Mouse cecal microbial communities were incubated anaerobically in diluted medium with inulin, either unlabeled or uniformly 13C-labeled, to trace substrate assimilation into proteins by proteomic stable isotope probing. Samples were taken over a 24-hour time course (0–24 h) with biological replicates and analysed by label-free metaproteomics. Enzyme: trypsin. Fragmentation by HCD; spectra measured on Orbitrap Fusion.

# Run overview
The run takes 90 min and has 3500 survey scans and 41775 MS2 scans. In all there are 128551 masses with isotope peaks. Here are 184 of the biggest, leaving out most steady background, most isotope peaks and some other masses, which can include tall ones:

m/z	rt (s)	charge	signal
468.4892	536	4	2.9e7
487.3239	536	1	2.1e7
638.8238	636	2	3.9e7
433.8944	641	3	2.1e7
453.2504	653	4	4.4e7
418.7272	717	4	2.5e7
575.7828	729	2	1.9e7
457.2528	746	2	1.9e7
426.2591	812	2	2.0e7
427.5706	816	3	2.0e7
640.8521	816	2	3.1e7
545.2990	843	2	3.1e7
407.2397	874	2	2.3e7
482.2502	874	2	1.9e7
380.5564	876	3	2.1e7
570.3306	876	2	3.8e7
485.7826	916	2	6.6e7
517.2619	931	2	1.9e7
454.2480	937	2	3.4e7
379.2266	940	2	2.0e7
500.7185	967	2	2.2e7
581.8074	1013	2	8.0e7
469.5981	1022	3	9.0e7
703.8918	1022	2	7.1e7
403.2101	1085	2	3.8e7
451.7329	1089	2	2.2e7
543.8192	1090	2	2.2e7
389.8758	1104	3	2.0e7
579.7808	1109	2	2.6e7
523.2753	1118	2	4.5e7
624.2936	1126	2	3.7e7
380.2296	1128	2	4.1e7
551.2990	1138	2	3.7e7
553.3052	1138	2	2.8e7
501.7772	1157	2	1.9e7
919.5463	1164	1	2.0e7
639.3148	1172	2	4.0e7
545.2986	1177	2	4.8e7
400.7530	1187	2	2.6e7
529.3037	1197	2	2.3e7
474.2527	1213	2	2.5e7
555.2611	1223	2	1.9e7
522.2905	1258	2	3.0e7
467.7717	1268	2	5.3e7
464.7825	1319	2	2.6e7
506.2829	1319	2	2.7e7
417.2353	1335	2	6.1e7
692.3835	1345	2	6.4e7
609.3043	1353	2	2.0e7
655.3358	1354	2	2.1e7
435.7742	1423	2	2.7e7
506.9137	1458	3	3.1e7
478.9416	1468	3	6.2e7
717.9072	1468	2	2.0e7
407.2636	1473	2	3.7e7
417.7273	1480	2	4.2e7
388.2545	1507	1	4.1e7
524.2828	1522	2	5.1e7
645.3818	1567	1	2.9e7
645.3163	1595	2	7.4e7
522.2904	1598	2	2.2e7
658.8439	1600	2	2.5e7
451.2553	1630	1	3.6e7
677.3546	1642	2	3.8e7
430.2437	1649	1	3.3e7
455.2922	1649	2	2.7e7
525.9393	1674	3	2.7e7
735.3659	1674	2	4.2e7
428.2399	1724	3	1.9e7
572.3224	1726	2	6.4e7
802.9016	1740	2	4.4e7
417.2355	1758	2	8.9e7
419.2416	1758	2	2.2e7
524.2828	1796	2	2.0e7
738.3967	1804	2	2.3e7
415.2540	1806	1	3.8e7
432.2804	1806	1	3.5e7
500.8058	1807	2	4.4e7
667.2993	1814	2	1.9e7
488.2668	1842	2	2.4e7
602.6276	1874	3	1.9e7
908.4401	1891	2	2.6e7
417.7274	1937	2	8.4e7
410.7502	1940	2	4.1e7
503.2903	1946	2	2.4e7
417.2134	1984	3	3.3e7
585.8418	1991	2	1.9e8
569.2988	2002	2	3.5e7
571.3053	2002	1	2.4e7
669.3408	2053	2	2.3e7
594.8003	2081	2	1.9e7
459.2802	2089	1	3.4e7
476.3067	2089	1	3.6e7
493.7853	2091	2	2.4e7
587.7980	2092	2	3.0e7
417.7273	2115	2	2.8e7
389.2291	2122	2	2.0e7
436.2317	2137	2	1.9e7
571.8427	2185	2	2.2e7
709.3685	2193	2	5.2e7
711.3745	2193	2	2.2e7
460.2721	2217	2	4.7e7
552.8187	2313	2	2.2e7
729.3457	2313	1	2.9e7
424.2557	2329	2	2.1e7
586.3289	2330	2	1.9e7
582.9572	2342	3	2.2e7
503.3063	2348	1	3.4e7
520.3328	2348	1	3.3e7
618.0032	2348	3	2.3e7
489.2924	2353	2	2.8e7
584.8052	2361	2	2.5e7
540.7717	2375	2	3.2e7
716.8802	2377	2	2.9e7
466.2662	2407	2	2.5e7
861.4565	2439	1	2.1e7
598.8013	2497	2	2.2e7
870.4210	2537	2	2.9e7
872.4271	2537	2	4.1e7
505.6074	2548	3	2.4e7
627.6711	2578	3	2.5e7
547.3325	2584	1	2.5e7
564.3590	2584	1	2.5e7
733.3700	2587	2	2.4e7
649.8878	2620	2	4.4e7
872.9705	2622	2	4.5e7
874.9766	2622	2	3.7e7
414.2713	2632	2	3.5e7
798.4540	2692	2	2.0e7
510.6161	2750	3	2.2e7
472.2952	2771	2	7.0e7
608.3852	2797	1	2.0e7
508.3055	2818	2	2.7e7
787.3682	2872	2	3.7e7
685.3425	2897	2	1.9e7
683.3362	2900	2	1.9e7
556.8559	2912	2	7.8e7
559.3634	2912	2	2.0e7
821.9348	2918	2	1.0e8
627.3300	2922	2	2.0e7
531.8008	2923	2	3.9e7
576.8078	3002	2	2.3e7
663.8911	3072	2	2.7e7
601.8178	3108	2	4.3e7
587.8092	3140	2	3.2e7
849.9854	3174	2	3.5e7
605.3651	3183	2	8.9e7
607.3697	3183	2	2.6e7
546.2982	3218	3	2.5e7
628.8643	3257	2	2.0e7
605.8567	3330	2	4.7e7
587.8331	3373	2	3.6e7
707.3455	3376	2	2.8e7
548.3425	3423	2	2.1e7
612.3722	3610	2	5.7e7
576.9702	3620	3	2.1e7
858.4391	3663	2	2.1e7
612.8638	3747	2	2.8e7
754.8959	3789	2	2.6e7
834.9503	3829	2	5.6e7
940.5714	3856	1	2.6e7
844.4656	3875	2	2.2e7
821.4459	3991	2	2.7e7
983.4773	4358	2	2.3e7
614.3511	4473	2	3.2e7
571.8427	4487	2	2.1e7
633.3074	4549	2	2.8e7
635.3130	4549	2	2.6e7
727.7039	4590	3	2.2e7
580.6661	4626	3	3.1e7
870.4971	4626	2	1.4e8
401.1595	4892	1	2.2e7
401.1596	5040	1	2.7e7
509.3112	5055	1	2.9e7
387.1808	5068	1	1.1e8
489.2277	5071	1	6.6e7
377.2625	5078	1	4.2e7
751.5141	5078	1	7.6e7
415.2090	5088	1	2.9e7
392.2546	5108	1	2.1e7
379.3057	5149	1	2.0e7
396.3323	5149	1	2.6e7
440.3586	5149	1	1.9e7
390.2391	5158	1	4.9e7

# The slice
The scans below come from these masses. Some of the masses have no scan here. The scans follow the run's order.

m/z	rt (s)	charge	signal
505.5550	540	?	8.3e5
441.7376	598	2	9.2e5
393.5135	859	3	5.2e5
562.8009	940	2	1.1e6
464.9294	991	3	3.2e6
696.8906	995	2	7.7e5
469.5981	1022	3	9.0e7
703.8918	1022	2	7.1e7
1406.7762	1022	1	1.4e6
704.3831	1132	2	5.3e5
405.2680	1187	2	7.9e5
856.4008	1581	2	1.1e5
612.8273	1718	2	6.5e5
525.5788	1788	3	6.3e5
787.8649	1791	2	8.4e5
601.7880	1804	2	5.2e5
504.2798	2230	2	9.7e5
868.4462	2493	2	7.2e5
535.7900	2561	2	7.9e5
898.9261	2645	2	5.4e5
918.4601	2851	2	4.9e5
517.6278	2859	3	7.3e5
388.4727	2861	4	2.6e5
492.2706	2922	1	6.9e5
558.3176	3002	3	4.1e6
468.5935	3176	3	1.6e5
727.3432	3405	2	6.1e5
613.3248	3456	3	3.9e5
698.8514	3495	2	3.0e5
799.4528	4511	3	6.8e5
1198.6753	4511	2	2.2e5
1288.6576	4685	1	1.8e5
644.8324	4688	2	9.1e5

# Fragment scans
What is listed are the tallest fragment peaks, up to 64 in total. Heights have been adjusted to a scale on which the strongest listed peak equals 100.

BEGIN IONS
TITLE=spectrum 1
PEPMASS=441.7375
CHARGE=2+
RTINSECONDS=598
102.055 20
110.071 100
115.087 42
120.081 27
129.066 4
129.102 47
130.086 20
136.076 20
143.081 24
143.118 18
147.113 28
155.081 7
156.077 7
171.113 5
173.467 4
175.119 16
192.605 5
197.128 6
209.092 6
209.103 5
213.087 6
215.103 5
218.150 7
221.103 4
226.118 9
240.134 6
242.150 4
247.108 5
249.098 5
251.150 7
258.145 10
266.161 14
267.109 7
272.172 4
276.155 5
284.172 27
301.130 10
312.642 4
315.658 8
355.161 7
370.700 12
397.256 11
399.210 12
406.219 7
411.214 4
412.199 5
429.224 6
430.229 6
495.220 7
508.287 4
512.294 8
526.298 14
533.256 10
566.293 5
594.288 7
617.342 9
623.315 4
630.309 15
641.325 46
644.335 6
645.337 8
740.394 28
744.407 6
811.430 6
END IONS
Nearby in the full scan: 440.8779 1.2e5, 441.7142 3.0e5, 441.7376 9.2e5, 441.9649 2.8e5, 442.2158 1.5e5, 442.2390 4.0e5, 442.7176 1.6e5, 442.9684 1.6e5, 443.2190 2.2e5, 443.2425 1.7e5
Rank 1: AAVDELHK (very strong, 99%)
Labelled peaks: imm(H) (110.071), y1-18 (129.102), y5 (641.325), a2 (115.087), y1 (147.113), y6 (740.394), y2 (284.172), b2 (143.081), imm(E) (102.055), y1-17 (130.086), int. AV-28 (143.118), y2-18 (266.161), y4 (526.298), y6^2 (370.700), y3 (397.256), int. DELH (495.220), y7^2 (406.219), int. LH (251.150), y7 (811.430), int. AV (171.113), int. VD (215.103), y4-18 (508.287), b3 (242.150), y5-18 (623.315)

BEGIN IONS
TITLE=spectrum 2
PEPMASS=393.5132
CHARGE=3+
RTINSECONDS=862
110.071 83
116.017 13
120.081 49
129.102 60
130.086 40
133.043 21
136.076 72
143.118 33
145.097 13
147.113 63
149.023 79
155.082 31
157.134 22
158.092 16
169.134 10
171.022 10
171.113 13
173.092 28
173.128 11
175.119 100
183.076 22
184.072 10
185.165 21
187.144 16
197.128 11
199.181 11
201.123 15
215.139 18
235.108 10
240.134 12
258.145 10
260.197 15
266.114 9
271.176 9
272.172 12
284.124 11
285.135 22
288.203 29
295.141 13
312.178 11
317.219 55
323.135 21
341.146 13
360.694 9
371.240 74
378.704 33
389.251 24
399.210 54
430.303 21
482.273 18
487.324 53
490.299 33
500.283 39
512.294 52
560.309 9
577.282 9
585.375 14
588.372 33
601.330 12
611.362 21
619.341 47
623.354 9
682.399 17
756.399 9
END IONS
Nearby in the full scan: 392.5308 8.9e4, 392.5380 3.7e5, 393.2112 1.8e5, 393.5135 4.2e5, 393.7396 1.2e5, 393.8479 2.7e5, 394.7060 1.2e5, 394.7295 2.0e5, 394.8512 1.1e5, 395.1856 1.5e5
Rank 1: C(cam)DFHETTLR (very strong, 99%)
Labelled peaks: y1 (175.119), imm(H) (110.071), y3-18 (371.240), imm(F) (120.081), y5 (619.341), y4 (490.299), y6^2 (378.704), y2 (288.203), y3 (389.251), a1 (133.043), y1-17 (158.092), y5-18 (601.330), y6 (756.399), y2-17 (271.176)

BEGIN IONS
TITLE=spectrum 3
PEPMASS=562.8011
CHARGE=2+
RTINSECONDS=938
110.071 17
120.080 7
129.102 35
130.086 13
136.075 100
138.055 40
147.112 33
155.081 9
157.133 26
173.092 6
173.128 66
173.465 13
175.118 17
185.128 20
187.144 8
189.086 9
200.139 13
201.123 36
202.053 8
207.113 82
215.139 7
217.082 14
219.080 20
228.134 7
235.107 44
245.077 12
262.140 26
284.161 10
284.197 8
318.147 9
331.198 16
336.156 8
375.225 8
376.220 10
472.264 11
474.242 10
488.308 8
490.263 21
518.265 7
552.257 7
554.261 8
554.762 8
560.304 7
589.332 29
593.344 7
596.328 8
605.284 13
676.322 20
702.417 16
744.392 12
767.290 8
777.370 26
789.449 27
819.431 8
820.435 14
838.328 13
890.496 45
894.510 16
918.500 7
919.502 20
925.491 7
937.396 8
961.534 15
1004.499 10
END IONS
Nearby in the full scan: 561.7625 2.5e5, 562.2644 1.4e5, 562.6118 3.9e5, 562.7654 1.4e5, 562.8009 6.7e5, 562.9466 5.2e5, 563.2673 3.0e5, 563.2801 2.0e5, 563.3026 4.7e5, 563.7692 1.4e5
Rank 1: YATSLVNTQK (very strong, 99%)
Labelled peaks: imm(Y) (136.075), a2 (207.113), y8 (890.496), b2 (235.107), y1-18 (129.102), y1 (147.112), y5 (589.332), y7 (789.449), y4 (490.263), y6 (702.417), y9 (961.534), y1-17 (130.086), y9-18^2 (472.264), y3 (376.220), b3-18 (318.147), b3 (336.156), b5-18 (518.265)

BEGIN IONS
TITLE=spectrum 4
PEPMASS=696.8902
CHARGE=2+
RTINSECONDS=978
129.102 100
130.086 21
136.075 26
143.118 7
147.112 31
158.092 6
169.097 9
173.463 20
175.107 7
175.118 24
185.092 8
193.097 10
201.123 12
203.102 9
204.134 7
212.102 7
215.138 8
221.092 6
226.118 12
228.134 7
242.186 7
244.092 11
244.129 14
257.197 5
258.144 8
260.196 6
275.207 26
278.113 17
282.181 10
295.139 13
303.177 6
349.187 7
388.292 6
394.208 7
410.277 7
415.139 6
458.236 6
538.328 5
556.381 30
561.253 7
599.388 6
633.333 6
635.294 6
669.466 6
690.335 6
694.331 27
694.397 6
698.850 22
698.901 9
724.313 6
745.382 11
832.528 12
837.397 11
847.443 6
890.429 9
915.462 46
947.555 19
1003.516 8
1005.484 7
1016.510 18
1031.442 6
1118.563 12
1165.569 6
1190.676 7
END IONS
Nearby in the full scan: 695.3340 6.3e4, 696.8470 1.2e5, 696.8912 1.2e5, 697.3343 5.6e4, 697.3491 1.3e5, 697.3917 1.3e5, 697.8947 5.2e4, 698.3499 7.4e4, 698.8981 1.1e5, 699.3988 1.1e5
Rank 1: TTDKDYLPAIKK (very strong, 99%)
Labelled peaks: y1-18 (129.102), y1 (147.112), y5 (556.381), imm(Y) (136.075), y2 (275.207), y1-17 (130.086), y8 (947.555), b10 (1118.563), y7 (832.528), b7 (837.397), int. LPA (282.181), b2 (203.102), b2-18 (185.092), b5 (561.253), b9 (1005.484), a2 (175.107), int. PAIK (410.277), y10 (1190.676), y3 (388.292), y6 (669.466), b6 (724.313), y2-18 (257.197), y9^2 (538.328)

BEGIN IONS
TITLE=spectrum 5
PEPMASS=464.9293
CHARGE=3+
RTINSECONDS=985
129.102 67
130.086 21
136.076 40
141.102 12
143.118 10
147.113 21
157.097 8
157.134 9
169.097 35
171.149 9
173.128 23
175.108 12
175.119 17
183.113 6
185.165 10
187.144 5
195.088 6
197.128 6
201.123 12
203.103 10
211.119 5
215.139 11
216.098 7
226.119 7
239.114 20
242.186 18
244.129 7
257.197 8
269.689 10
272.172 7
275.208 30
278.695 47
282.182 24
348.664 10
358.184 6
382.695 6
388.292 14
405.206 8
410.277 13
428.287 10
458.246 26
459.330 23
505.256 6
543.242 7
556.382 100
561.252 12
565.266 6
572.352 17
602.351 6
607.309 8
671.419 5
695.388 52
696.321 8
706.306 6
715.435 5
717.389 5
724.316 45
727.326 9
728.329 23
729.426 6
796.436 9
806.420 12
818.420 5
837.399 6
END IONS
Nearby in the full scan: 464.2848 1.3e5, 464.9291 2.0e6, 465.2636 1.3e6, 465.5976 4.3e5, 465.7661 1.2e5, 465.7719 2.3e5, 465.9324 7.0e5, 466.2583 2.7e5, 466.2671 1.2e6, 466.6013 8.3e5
The same neutral mass as scan 4, in a different charge state and at about the same time. Shared peaks include scan 4's b2, b5, b6, b7, y1, y2, y3 and y5.
Rank 1: TTDKDYLPAIKK (very strong, 99%)
Labelled peaks: y5 (556.382), y1-18 (129.102), y5^2 (278.695), b6 (724.316), imm(Y) (136.076), y2 (275.208), int. LPA (282.182), y4 (459.330), y1 (147.113), y1-17 (130.086), y3 (388.292), int. PAIK (410.277), a2 (175.108), b5 (561.252), b2 (203.103), y2-18 (257.197), a6 (696.321), b5-18 (543.242), b6-18 (706.306), b7 (837.399)

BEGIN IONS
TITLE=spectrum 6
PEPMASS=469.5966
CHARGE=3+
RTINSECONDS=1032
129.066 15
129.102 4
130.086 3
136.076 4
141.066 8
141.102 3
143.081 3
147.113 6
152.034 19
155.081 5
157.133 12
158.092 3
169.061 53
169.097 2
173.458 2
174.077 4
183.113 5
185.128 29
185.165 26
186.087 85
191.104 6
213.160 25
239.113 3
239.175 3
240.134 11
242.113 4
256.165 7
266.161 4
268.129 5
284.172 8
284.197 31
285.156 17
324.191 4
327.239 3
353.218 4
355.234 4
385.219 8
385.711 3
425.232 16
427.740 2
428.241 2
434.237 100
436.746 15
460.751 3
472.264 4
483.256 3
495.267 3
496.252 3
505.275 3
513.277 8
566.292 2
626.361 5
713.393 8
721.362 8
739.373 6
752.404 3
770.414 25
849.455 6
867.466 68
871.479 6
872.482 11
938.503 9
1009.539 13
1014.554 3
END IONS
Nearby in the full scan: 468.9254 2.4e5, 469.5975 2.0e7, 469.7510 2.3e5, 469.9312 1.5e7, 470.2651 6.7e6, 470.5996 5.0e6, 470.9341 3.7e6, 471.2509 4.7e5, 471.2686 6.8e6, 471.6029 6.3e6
Rank 1: GQVLAAPGSIQTHK (very strong, 99%)
Labelled peaks: y8^2 (434.237), b2 (186.087), y8 (867.466), b2-17 (169.061), int. VLA (284.197), int. LA (185.128), int. VL-28 (185.165), y7 (770.414), int. VL (213.160), b3 (285.156), y8-18^2 (425.232), y10 (1009.539), int. LA-28 (157.133), int. AAP (240.134), y9 (938.503), y3 (385.219), y4 (513.277), y6 (713.393), y2 (284.172), int. LAA (256.165), y1 (147.113), y8-18 (849.455), b3-17 (268.129), int. PG (155.081), y5 (626.361), y2-18 (266.161), y1-18 (129.102), int. PGS (242.113), int. LAAP (353.218), int. VLAA (355.234), y7-18 (752.404), y1-17 (130.086), int. TH (239.113), int. AP-28 (141.102), y10^2 (505.275), y9-18^2 (460.751), y4-17 (496.252), y7^2 (385.711), y4-18 (495.267), a2 (158.092), int. AA (143.081), int. PGSIQ (483.256), int. AP (169.097)

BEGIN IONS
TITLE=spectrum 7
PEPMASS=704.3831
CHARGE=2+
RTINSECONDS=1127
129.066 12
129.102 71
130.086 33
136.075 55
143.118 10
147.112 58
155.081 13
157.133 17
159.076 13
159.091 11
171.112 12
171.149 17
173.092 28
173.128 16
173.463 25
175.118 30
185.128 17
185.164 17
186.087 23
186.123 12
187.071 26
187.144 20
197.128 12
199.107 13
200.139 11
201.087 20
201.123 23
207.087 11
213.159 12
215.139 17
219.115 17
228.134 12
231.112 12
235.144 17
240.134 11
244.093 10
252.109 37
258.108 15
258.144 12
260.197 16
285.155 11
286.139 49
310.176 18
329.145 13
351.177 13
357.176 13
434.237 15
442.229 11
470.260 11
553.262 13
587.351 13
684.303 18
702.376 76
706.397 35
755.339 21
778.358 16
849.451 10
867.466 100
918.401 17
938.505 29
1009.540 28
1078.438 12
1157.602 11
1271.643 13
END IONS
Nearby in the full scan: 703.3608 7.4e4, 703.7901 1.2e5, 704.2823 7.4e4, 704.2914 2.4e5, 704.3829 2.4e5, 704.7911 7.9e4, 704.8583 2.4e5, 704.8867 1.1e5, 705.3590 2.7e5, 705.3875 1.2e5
Relative to scan 6, this peptide measures about 0.98 Da heavier. The peaks in common include that scan's y1, y8, y8^2, y9 and y10. Shifted by that mass: that scan's b2 to 187.071, b3 to 286.139.
Rank 1: GQ(deam)VLAAPGSIQTHK (strong, 85%)
Labelled peaks: y8 (867.466), y1-18 (129.102), y1 (147.112), b3 (286.139), y1-17 (130.086), y9 (938.505), y10 (1009.540), b2 (187.071), y8^2 (434.237), a2 (159.076), a3 (258.144), b5 (470.260), int. AAP (240.134), y8-18 (849.451)

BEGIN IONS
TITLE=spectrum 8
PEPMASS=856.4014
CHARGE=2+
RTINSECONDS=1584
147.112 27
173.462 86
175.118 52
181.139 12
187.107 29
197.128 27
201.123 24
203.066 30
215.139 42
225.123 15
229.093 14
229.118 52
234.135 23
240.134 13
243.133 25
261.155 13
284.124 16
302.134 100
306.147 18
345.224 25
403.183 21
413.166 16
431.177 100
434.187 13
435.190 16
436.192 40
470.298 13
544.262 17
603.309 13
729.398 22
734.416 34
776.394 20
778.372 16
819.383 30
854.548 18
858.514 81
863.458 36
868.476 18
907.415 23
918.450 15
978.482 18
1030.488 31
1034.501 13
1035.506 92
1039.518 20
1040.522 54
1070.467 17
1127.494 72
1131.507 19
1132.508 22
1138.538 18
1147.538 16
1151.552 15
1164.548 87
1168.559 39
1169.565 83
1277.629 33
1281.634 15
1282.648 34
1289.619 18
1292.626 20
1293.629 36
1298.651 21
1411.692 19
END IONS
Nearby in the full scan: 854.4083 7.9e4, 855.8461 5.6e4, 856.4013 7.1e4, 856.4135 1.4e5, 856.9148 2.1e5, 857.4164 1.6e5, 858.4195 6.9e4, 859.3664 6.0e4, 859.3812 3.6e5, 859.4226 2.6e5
Rank 1: ELNNLGYETTTENGR with an M+1 precursor (strong, 90%)
Labelled peaks: y10 (1127.494), y1 (175.118), a2 (215.139), b2 (243.133), y8 (907.415), y9 (1070.467), y7 (778.372), b2-18 (225.123)

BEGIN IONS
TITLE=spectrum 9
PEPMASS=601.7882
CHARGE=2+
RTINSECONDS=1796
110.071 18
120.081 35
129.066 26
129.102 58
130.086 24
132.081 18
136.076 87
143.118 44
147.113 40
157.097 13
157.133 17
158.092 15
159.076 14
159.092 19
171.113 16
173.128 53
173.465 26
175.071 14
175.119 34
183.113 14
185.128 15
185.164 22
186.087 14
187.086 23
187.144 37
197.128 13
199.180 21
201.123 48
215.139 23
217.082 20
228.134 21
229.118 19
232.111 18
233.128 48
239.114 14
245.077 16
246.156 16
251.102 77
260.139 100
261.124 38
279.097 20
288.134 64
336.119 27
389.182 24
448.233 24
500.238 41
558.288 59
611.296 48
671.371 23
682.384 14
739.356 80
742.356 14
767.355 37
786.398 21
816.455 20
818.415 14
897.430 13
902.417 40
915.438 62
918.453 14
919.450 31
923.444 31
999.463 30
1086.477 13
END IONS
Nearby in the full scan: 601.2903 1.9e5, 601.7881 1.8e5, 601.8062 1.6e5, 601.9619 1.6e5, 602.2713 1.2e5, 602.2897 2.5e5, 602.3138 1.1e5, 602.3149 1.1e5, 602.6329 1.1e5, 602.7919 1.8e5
Rank 1: TWEDLPENAK (very strong, 99%)
Labelled peaks: a2 (260.139), b2 (288.134), y8 (915.438), y5 (558.288), y1-18 (129.102), y2-17 (201.123), y1 (147.113), y1-17 (130.086), a3 (389.182), y6 (671.371), y7 (786.398), imm(W) (159.092), y8-18 (897.430)

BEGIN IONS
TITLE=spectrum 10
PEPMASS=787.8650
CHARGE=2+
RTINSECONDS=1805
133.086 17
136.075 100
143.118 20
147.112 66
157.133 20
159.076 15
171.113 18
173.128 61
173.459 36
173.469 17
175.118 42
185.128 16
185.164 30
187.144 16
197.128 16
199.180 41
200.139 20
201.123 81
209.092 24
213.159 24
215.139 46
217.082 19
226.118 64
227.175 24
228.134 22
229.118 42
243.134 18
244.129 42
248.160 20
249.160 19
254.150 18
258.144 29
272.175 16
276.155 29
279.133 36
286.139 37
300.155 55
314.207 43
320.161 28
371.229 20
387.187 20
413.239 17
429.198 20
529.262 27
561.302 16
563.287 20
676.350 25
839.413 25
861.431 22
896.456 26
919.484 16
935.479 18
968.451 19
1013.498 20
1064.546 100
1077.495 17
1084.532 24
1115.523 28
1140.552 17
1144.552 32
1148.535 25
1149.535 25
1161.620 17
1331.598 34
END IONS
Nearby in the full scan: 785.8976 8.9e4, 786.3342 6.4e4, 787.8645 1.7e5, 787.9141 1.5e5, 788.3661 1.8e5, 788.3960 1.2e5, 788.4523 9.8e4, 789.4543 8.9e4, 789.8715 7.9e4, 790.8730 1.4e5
Rank 1: DKSEFEYGTLEEK (very strong, 99%)
Labelled peaks: imm(Y) (136.075), y1 (147.112), b2-18 (226.118), b2 (244.129), y11 (1331.598), y2-18 (258.144), y2 (276.155), y9 (1115.523), y7 (839.413), y6 (676.350), y3-18 (387.187), y8 (968.451)

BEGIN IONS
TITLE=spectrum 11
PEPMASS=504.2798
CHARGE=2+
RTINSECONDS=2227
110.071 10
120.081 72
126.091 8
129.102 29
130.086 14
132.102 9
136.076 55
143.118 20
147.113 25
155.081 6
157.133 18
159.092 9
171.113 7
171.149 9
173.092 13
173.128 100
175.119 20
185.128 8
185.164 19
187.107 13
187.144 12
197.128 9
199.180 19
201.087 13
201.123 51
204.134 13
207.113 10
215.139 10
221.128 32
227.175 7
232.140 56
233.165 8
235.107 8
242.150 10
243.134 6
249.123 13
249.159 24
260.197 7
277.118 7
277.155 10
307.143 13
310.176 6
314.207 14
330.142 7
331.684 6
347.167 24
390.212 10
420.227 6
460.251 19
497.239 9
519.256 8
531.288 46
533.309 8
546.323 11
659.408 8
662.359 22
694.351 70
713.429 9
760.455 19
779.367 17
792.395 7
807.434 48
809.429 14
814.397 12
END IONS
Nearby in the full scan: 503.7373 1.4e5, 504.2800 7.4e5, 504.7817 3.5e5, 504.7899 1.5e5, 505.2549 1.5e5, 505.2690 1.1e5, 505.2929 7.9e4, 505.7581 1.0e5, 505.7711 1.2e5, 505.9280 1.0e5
Rank 1: not identified

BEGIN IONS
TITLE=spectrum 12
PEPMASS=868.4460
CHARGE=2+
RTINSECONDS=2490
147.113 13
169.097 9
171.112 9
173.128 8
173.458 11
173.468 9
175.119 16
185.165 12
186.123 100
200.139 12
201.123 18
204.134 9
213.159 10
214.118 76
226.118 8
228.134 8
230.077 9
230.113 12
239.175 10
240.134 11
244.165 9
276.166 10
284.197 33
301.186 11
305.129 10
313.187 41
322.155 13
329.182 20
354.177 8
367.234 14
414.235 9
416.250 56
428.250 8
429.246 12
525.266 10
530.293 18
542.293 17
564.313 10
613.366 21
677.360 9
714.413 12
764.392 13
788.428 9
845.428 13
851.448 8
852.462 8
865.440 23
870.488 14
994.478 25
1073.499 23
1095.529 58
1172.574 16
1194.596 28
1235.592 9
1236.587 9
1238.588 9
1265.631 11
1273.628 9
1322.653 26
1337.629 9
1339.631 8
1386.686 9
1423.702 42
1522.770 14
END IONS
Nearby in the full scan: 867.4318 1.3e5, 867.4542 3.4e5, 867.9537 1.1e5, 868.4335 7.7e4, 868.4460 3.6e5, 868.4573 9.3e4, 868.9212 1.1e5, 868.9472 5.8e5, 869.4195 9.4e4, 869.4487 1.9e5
Rank 1: NVITGGVTETSFNPTAK (very strong, 99%)
Labelled peaks: a2 (186.123), b2 (214.118), y10 (1095.529), y4 (416.250), y11 (1194.596), y9 (994.478), y8 (865.440), int. ITGG (329.182), y2-17 (201.123), y5 (530.293), b6 (542.293), y15 (1522.770), y7 (764.392), y1 (147.113), int. VI-28 (185.165), y2-18 (200.139), y3-18 (301.186), b6-17 (525.266), int. VI (213.159), y6 (677.360), b4 (428.250)

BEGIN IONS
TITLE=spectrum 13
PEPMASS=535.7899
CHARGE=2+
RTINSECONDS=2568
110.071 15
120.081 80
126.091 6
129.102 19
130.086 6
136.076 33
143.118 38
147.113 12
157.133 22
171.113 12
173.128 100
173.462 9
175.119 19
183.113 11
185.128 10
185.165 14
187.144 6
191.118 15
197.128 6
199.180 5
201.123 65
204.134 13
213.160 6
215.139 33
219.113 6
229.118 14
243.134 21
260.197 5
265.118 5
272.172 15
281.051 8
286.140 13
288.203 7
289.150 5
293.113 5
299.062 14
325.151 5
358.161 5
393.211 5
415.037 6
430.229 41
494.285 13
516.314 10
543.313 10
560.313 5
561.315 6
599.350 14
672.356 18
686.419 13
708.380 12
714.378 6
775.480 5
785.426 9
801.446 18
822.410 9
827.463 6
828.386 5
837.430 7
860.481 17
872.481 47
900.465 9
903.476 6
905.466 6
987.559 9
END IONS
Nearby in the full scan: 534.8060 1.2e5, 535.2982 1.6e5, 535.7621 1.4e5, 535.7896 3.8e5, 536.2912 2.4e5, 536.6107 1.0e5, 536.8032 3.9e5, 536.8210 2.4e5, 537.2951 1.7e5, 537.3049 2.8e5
Rank 1: GLDIEIPEGK (very strong, 99%)
Labelled peaks: y4 (430.229), a2 (143.118), y1-18 (129.102), y6 (672.356), y2 (204.134), b3 (286.140), b2 (171.113), y1 (147.113), y5 (543.313), y8 (900.465), y1-17 (130.086)

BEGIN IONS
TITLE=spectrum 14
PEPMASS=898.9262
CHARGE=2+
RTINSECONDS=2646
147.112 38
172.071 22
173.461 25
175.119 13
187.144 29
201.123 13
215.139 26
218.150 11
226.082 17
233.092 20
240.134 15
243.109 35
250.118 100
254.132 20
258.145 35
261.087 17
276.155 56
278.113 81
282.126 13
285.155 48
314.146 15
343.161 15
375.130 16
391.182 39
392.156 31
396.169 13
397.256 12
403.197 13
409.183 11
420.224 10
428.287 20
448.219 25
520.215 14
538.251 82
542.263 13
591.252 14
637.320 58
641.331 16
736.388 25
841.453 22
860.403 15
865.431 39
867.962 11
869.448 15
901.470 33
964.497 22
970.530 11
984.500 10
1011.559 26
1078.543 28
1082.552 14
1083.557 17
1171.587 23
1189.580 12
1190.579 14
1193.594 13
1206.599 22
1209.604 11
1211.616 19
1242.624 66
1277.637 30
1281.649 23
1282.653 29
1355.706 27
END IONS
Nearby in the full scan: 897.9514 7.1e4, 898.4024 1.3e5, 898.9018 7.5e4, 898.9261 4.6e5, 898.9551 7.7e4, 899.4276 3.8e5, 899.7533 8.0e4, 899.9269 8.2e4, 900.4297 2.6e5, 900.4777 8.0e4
Rank 1: NYNQAQNVEVVFDEK (very strong, 99%)
Labelled peaks: a2 (250.118), y4 (538.251), b2 (278.113), y5 (637.320), y2 (276.155), y7 (865.431), y3 (391.182), y1 (147.112), int. NQ (243.109), y2-18 (258.145), b3 (392.156), y11 (1277.637), y9 (1078.543), y6 (736.388), y8 (964.497), y10 (1206.599), b2-17 (261.087), b3-17 (375.130), int. NQA (314.146), int. NVE (343.161), y10-17+i (1190.579), b4 (520.215), b5 (591.252), y10-17 (1189.580)

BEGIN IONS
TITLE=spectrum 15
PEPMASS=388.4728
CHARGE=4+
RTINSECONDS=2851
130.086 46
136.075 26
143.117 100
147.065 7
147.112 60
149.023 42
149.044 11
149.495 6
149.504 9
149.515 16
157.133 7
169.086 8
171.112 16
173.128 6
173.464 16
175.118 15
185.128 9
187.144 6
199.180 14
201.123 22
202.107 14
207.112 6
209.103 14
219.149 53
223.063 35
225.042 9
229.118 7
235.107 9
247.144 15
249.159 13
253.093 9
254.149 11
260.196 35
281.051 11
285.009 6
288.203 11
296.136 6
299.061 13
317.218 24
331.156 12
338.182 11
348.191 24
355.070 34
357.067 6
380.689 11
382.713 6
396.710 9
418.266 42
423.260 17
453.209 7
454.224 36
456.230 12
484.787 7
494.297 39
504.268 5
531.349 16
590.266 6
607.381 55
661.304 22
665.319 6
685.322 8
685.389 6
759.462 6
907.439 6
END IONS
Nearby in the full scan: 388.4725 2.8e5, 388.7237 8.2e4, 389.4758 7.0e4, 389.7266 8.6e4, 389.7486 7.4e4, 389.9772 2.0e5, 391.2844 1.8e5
Rank 1: FVAHSLHDIITGIK (very strong, 99%)
Labelled peaks: y1 (147.112), a2 (219.149), y1-17 (130.086), y4 (418.266), b8^2 (454.224), y2 (260.196), y3 (317.218), y4-17^2 (201.123), y5 (531.349), b2 (247.144), int. HSL (338.182), b7^2 (396.710), int. SLHD (453.209), b8 (907.439), int. AHS (296.136), y7 (759.462)

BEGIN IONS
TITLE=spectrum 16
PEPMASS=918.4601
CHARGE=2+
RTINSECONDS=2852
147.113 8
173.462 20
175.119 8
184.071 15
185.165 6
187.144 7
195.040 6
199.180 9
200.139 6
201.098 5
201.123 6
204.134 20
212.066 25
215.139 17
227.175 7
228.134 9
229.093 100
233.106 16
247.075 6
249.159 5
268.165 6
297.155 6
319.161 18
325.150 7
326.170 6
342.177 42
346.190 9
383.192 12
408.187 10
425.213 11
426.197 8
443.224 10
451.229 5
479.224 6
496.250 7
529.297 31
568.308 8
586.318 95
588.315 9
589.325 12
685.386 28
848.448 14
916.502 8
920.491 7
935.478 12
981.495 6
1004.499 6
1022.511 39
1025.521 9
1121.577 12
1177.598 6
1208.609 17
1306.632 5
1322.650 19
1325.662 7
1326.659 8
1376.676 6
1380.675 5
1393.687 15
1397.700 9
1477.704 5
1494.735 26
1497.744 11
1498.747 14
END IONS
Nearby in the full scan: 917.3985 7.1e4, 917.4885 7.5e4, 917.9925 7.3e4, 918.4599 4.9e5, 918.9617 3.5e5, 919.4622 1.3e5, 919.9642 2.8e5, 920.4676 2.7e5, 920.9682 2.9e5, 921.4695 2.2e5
Rank 1: NNITANSVSSYVGPLDGK (very strong, 99%)
Labelled peaks: b2 (229.093), y6 (586.318), b3 (342.177), y10 (1022.511), y5 (529.297), y7 (685.386), y15 (1494.735), b2-17 (212.066), y2 (204.134), y13 (1322.650), y3 (319.161), y12 (1208.609), int. IT (215.139), y14 (1393.687), y8 (848.448), y11 (1121.577), y9 (935.478), int. GPLD (383.192), b4-18 (425.213), b4 (443.224), int. NI (228.134), y1 (147.113), b4-17 (426.197), y6-18 (568.308), int. IT-28 (187.144), b3-17 (325.150), b5-18 (496.250), int. PLD (326.170), int. NI-28 (200.139), int. GPL (268.165), y10-18 (1004.499), y14-17 (1376.676), y15-17 (1477.704), a2 (201.098)

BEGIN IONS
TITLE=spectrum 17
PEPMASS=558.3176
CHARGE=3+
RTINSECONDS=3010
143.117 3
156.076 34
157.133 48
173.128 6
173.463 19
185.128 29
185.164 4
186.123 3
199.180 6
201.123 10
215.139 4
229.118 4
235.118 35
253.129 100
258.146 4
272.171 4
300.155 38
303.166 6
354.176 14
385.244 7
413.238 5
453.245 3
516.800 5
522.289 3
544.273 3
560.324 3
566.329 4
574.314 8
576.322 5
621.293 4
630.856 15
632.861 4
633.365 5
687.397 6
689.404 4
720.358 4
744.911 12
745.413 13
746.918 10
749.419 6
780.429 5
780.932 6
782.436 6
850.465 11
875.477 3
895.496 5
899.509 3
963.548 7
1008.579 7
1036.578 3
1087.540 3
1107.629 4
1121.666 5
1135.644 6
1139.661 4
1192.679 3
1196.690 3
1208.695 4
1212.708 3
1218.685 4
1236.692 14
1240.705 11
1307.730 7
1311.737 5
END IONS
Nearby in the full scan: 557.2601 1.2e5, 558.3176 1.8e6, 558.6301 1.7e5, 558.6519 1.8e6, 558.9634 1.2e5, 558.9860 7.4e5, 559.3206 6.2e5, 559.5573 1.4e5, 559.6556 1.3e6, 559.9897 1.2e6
Rank 1: LADLIDRPNVLVTPH (very strong, 99%)
Labelled peaks: y2 (253.129), a2 (157.133), b3 (300.155), y2-18 (235.118), y1 (156.076), b2 (185.128), y11^2 (630.856), y3 (354.176), y13^2+i (745.413), y13^2 (744.911), int. VT (201.123), y10^2 (574.314), a4 (385.244), int. VT-28 (173.128), y12^2 (687.397), y14^2+i (780.932), b4 (413.238), y9^2 (516.800), y14^2 (780.429), int. DL (229.118), y5 (566.329), y4 (453.245)

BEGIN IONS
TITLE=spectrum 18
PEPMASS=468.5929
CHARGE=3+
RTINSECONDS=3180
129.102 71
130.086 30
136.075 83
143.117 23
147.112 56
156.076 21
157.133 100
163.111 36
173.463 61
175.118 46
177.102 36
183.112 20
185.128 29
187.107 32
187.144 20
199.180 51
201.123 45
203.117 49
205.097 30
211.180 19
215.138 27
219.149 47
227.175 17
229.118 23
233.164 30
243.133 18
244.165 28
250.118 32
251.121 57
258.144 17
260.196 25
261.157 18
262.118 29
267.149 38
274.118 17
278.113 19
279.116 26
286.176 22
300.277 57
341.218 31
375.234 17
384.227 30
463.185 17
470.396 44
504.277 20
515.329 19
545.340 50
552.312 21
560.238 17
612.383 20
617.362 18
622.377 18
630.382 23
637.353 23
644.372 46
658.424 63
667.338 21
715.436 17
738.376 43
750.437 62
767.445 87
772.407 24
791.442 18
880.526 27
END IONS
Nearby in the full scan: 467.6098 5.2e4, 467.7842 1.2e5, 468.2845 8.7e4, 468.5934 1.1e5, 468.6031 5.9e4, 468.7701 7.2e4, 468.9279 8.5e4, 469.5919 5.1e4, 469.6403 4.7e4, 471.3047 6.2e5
Rank 1: VFNYIHLLQEK (strong, 90%)
Labelled peaks: y6 (767.445), imm(Y) (136.075), y1-18 (129.102), y1 (147.112), a2 (219.149), y6^2 (384.227), y1-17 (130.086), y7 (880.526), y5 (630.382), y5-18 (612.383), y2-18 (258.144)

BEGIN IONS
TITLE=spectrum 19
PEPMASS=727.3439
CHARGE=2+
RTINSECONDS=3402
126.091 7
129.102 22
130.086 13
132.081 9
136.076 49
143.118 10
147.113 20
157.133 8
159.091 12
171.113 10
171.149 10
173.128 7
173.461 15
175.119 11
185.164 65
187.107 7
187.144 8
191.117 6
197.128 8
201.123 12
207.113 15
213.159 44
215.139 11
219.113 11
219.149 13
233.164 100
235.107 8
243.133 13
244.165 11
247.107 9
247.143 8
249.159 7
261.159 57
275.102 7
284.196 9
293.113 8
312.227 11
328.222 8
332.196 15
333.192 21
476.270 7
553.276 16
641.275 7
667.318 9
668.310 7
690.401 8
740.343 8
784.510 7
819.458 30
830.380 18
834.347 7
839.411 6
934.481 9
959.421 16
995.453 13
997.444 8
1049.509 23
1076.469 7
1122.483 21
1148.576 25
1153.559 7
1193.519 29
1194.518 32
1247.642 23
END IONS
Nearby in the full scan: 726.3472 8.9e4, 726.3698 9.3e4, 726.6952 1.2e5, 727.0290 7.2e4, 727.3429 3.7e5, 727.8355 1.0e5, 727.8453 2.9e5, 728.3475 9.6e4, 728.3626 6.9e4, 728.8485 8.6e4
Rank 1: IFAYEYNGYWK (weak, 50%) or LFAYEYNGYWK (weak, 50%)
Labelled peaks (top candidate): a2 (233.164), b2 (261.159), imm(Y) (136.076), y9+i (1194.518), y9 (1193.519), y1-18 (129.102), y2 (333.192), y8 (1122.483), y1 (147.113), y6 (830.380), y7 (959.421), y4 (553.276), b3 (332.196), y1-17 (130.086), imm(W) (159.091), y5 (667.318)

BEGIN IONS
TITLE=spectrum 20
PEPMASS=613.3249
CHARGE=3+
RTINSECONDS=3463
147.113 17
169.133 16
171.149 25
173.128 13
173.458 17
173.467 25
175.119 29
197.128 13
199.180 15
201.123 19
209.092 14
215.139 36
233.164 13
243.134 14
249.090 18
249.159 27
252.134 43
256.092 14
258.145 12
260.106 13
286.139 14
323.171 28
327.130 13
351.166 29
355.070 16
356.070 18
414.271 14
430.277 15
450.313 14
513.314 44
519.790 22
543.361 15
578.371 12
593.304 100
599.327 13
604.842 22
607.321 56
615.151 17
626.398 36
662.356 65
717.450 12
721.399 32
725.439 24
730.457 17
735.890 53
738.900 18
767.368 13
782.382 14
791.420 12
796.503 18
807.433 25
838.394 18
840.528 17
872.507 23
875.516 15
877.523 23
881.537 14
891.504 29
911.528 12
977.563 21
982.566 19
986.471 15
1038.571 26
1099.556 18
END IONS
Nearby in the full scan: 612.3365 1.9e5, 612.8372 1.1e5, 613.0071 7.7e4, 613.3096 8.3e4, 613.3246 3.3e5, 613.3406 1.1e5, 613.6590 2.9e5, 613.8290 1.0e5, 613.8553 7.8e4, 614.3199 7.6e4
Rank 1: QPAAFN(deam)GIFGIKPTYGR (very strong, 99%)
Labelled peaks: y5 (593.304), y12^2 (662.356), p-18^3 (607.321), y13^2 (735.890), y6 (721.399), b4-17 (351.166), y8 (891.504), y1 (175.119), y9 (1038.571), y11^2 (604.842), y9^2 (519.790), b11-18 (1099.556), b10-18 (986.471), b2-17 (209.092), b8-18 (782.382), int. N(deam)GI (286.139)

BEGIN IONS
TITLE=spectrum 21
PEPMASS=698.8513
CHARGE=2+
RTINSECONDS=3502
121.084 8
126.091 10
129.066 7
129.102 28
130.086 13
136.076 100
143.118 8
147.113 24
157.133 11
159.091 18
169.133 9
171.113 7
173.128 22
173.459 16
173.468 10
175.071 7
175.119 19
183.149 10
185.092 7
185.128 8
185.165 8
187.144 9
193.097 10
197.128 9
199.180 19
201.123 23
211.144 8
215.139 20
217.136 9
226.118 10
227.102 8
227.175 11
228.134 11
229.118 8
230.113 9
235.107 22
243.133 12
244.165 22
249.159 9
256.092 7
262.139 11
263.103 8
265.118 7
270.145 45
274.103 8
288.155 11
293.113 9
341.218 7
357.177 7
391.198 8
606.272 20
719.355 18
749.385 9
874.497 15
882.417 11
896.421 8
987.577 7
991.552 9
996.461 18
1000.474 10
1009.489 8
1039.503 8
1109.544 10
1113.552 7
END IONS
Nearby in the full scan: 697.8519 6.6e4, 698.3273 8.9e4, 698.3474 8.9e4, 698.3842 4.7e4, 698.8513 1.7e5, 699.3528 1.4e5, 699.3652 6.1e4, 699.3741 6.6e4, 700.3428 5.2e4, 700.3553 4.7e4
Rank 1: SSLLNYLTQDDK (very strong, 99%)
Labelled peaks: imm(Y) (136.076), b3-18 (270.145), y1-18 (129.102), y1 (147.113), y5 (606.272), y6 (719.355), y8 (996.461), y1-17 (130.086), y7 (882.417), b3 (288.155), y2 (262.139), y9 (1109.544), int. LNY (391.198), b2 (175.071), int. LLN (341.218)

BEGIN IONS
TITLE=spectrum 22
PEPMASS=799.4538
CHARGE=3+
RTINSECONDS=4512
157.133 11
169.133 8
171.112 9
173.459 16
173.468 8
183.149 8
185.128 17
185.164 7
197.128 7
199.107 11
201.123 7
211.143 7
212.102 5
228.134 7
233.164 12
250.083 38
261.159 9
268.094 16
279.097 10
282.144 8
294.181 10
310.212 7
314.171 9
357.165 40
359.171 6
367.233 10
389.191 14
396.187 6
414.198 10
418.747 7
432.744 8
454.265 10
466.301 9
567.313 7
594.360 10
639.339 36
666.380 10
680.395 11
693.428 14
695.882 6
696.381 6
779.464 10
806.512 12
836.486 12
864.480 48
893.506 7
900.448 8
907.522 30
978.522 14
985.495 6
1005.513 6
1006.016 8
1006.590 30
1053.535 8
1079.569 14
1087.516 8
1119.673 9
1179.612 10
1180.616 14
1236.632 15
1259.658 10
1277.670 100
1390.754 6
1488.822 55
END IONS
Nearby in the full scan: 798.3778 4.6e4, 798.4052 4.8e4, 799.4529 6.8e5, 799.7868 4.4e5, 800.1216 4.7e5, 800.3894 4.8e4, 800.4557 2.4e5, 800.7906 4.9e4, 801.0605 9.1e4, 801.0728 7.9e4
Rank 1: VAEPIGVVAAVIPTTNPTSTAIFK (very strong, 98%)
Labelled peaks: y12 (1277.670), y8 (864.480), y12^2 (639.339), b11 (1006.590), b10 (907.522), int. AI (185.128), y11 (1180.616), y9 (978.522), y10 (1079.569), b9 (836.486), int. IF-28 (233.164), int. PT (199.107), int. AI-28 (157.133), y2 (294.181), b7 (666.380), int. PTTN (414.198), y12-18 (1259.658), int. PIGV (367.233), b12 (1119.673), int. PIGVV (466.301), int. IF (261.159), b2 (171.112), y8^2 (432.744), int. PI-28 (183.149), b3-18 (282.144), int. VIP (310.212), int. PI (211.143), b6 (567.313), y13 (1390.754), y13^2+i (696.381), y13^2 (695.882), int. NP (212.102)

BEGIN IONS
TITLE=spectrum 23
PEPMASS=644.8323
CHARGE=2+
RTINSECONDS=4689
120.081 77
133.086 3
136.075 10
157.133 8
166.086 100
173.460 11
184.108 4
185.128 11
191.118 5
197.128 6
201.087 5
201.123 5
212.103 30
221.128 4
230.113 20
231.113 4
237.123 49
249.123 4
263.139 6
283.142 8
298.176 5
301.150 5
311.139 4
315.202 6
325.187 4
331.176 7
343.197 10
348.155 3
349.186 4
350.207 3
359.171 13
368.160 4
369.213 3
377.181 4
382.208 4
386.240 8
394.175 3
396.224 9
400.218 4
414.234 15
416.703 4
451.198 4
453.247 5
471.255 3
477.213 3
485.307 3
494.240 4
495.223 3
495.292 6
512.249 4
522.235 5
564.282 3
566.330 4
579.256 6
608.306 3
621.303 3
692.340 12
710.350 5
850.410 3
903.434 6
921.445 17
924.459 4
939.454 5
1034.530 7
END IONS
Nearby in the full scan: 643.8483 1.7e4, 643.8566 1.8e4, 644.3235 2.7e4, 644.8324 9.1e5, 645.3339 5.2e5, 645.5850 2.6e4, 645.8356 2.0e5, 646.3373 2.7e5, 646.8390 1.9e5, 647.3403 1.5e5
Rank 1: GATFYGIGTALAF (very strong, 99%)
Labelled peaks: y1 (166.086), imm(F) (120.081), y2 (237.123), b3-18 (212.103), b3 (230.113), b10-18 (921.445), b4-18 (359.171), b7-18 (692.340), int. AL (185.128), imm(Y) (136.075), int. IGTA (343.197), int. AL-28 (157.133), int. FY-28 (283.142), b11-18 (1034.530), b6-18 (579.256), b7 (710.350), b10 (939.454), b5-18 (522.235), int. FYG (368.160), b4 (377.181), int. TF-28 (221.128), int. TF (249.123), a4 (349.186), int. FY (311.139), int. TF-18 (231.113), y3 (350.207), b9-18 (850.410)

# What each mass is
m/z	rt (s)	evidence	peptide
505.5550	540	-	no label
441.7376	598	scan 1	AAVDELHK
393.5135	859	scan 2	C(cam)DFHETTLR
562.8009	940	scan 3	YATSLVNTQK
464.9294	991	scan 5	TTDKDYLPAIKK
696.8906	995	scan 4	TTDKDYLPAIKK
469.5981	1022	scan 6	GQVLAAPGSIQTHK
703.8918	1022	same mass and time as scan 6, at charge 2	GQVLAAPGSIQTHK
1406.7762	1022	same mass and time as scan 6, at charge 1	GQVLAAPGSIQTHK
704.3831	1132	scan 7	GQ(deam)VLAAPGSIQTHK
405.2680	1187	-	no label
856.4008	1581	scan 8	ELNNLGYETTTENGR with an M+1 precursor
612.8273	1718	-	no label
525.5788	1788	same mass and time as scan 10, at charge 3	DKSEFEYGTLEEK
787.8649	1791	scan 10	DKSEFEYGTLEEK
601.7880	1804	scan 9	TWEDLPENAK
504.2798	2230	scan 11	no label
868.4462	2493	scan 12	NVITGGVTETSFNPTAK
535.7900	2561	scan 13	GLDIEIPEGK
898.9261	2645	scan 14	NYNQAQNVEVVFDEK
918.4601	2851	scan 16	NNITANSVSSYVGPLDGK
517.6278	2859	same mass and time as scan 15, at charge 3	FVAHSLHDIITGIK
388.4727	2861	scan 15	FVAHSLHDIITGIK
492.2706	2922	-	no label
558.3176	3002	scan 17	LADLIDRPNVLVTPH
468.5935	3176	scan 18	VFNYIHLLQEK
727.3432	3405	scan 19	IFAYEYNGYWK (I or L uncertain)
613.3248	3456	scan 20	QPAAFN(deam)GIFGIKPTYGR
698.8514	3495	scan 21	SSLLNYLTQDDK
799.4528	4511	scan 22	VAEPIGVVAAVIPTTNPTSTAIFK
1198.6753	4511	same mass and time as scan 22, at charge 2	VAEPIGVVAAVIPTTNPTSTAIFK
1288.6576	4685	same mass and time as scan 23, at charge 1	GATFYGIGTALAF
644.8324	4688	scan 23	GATFYGIGTALAF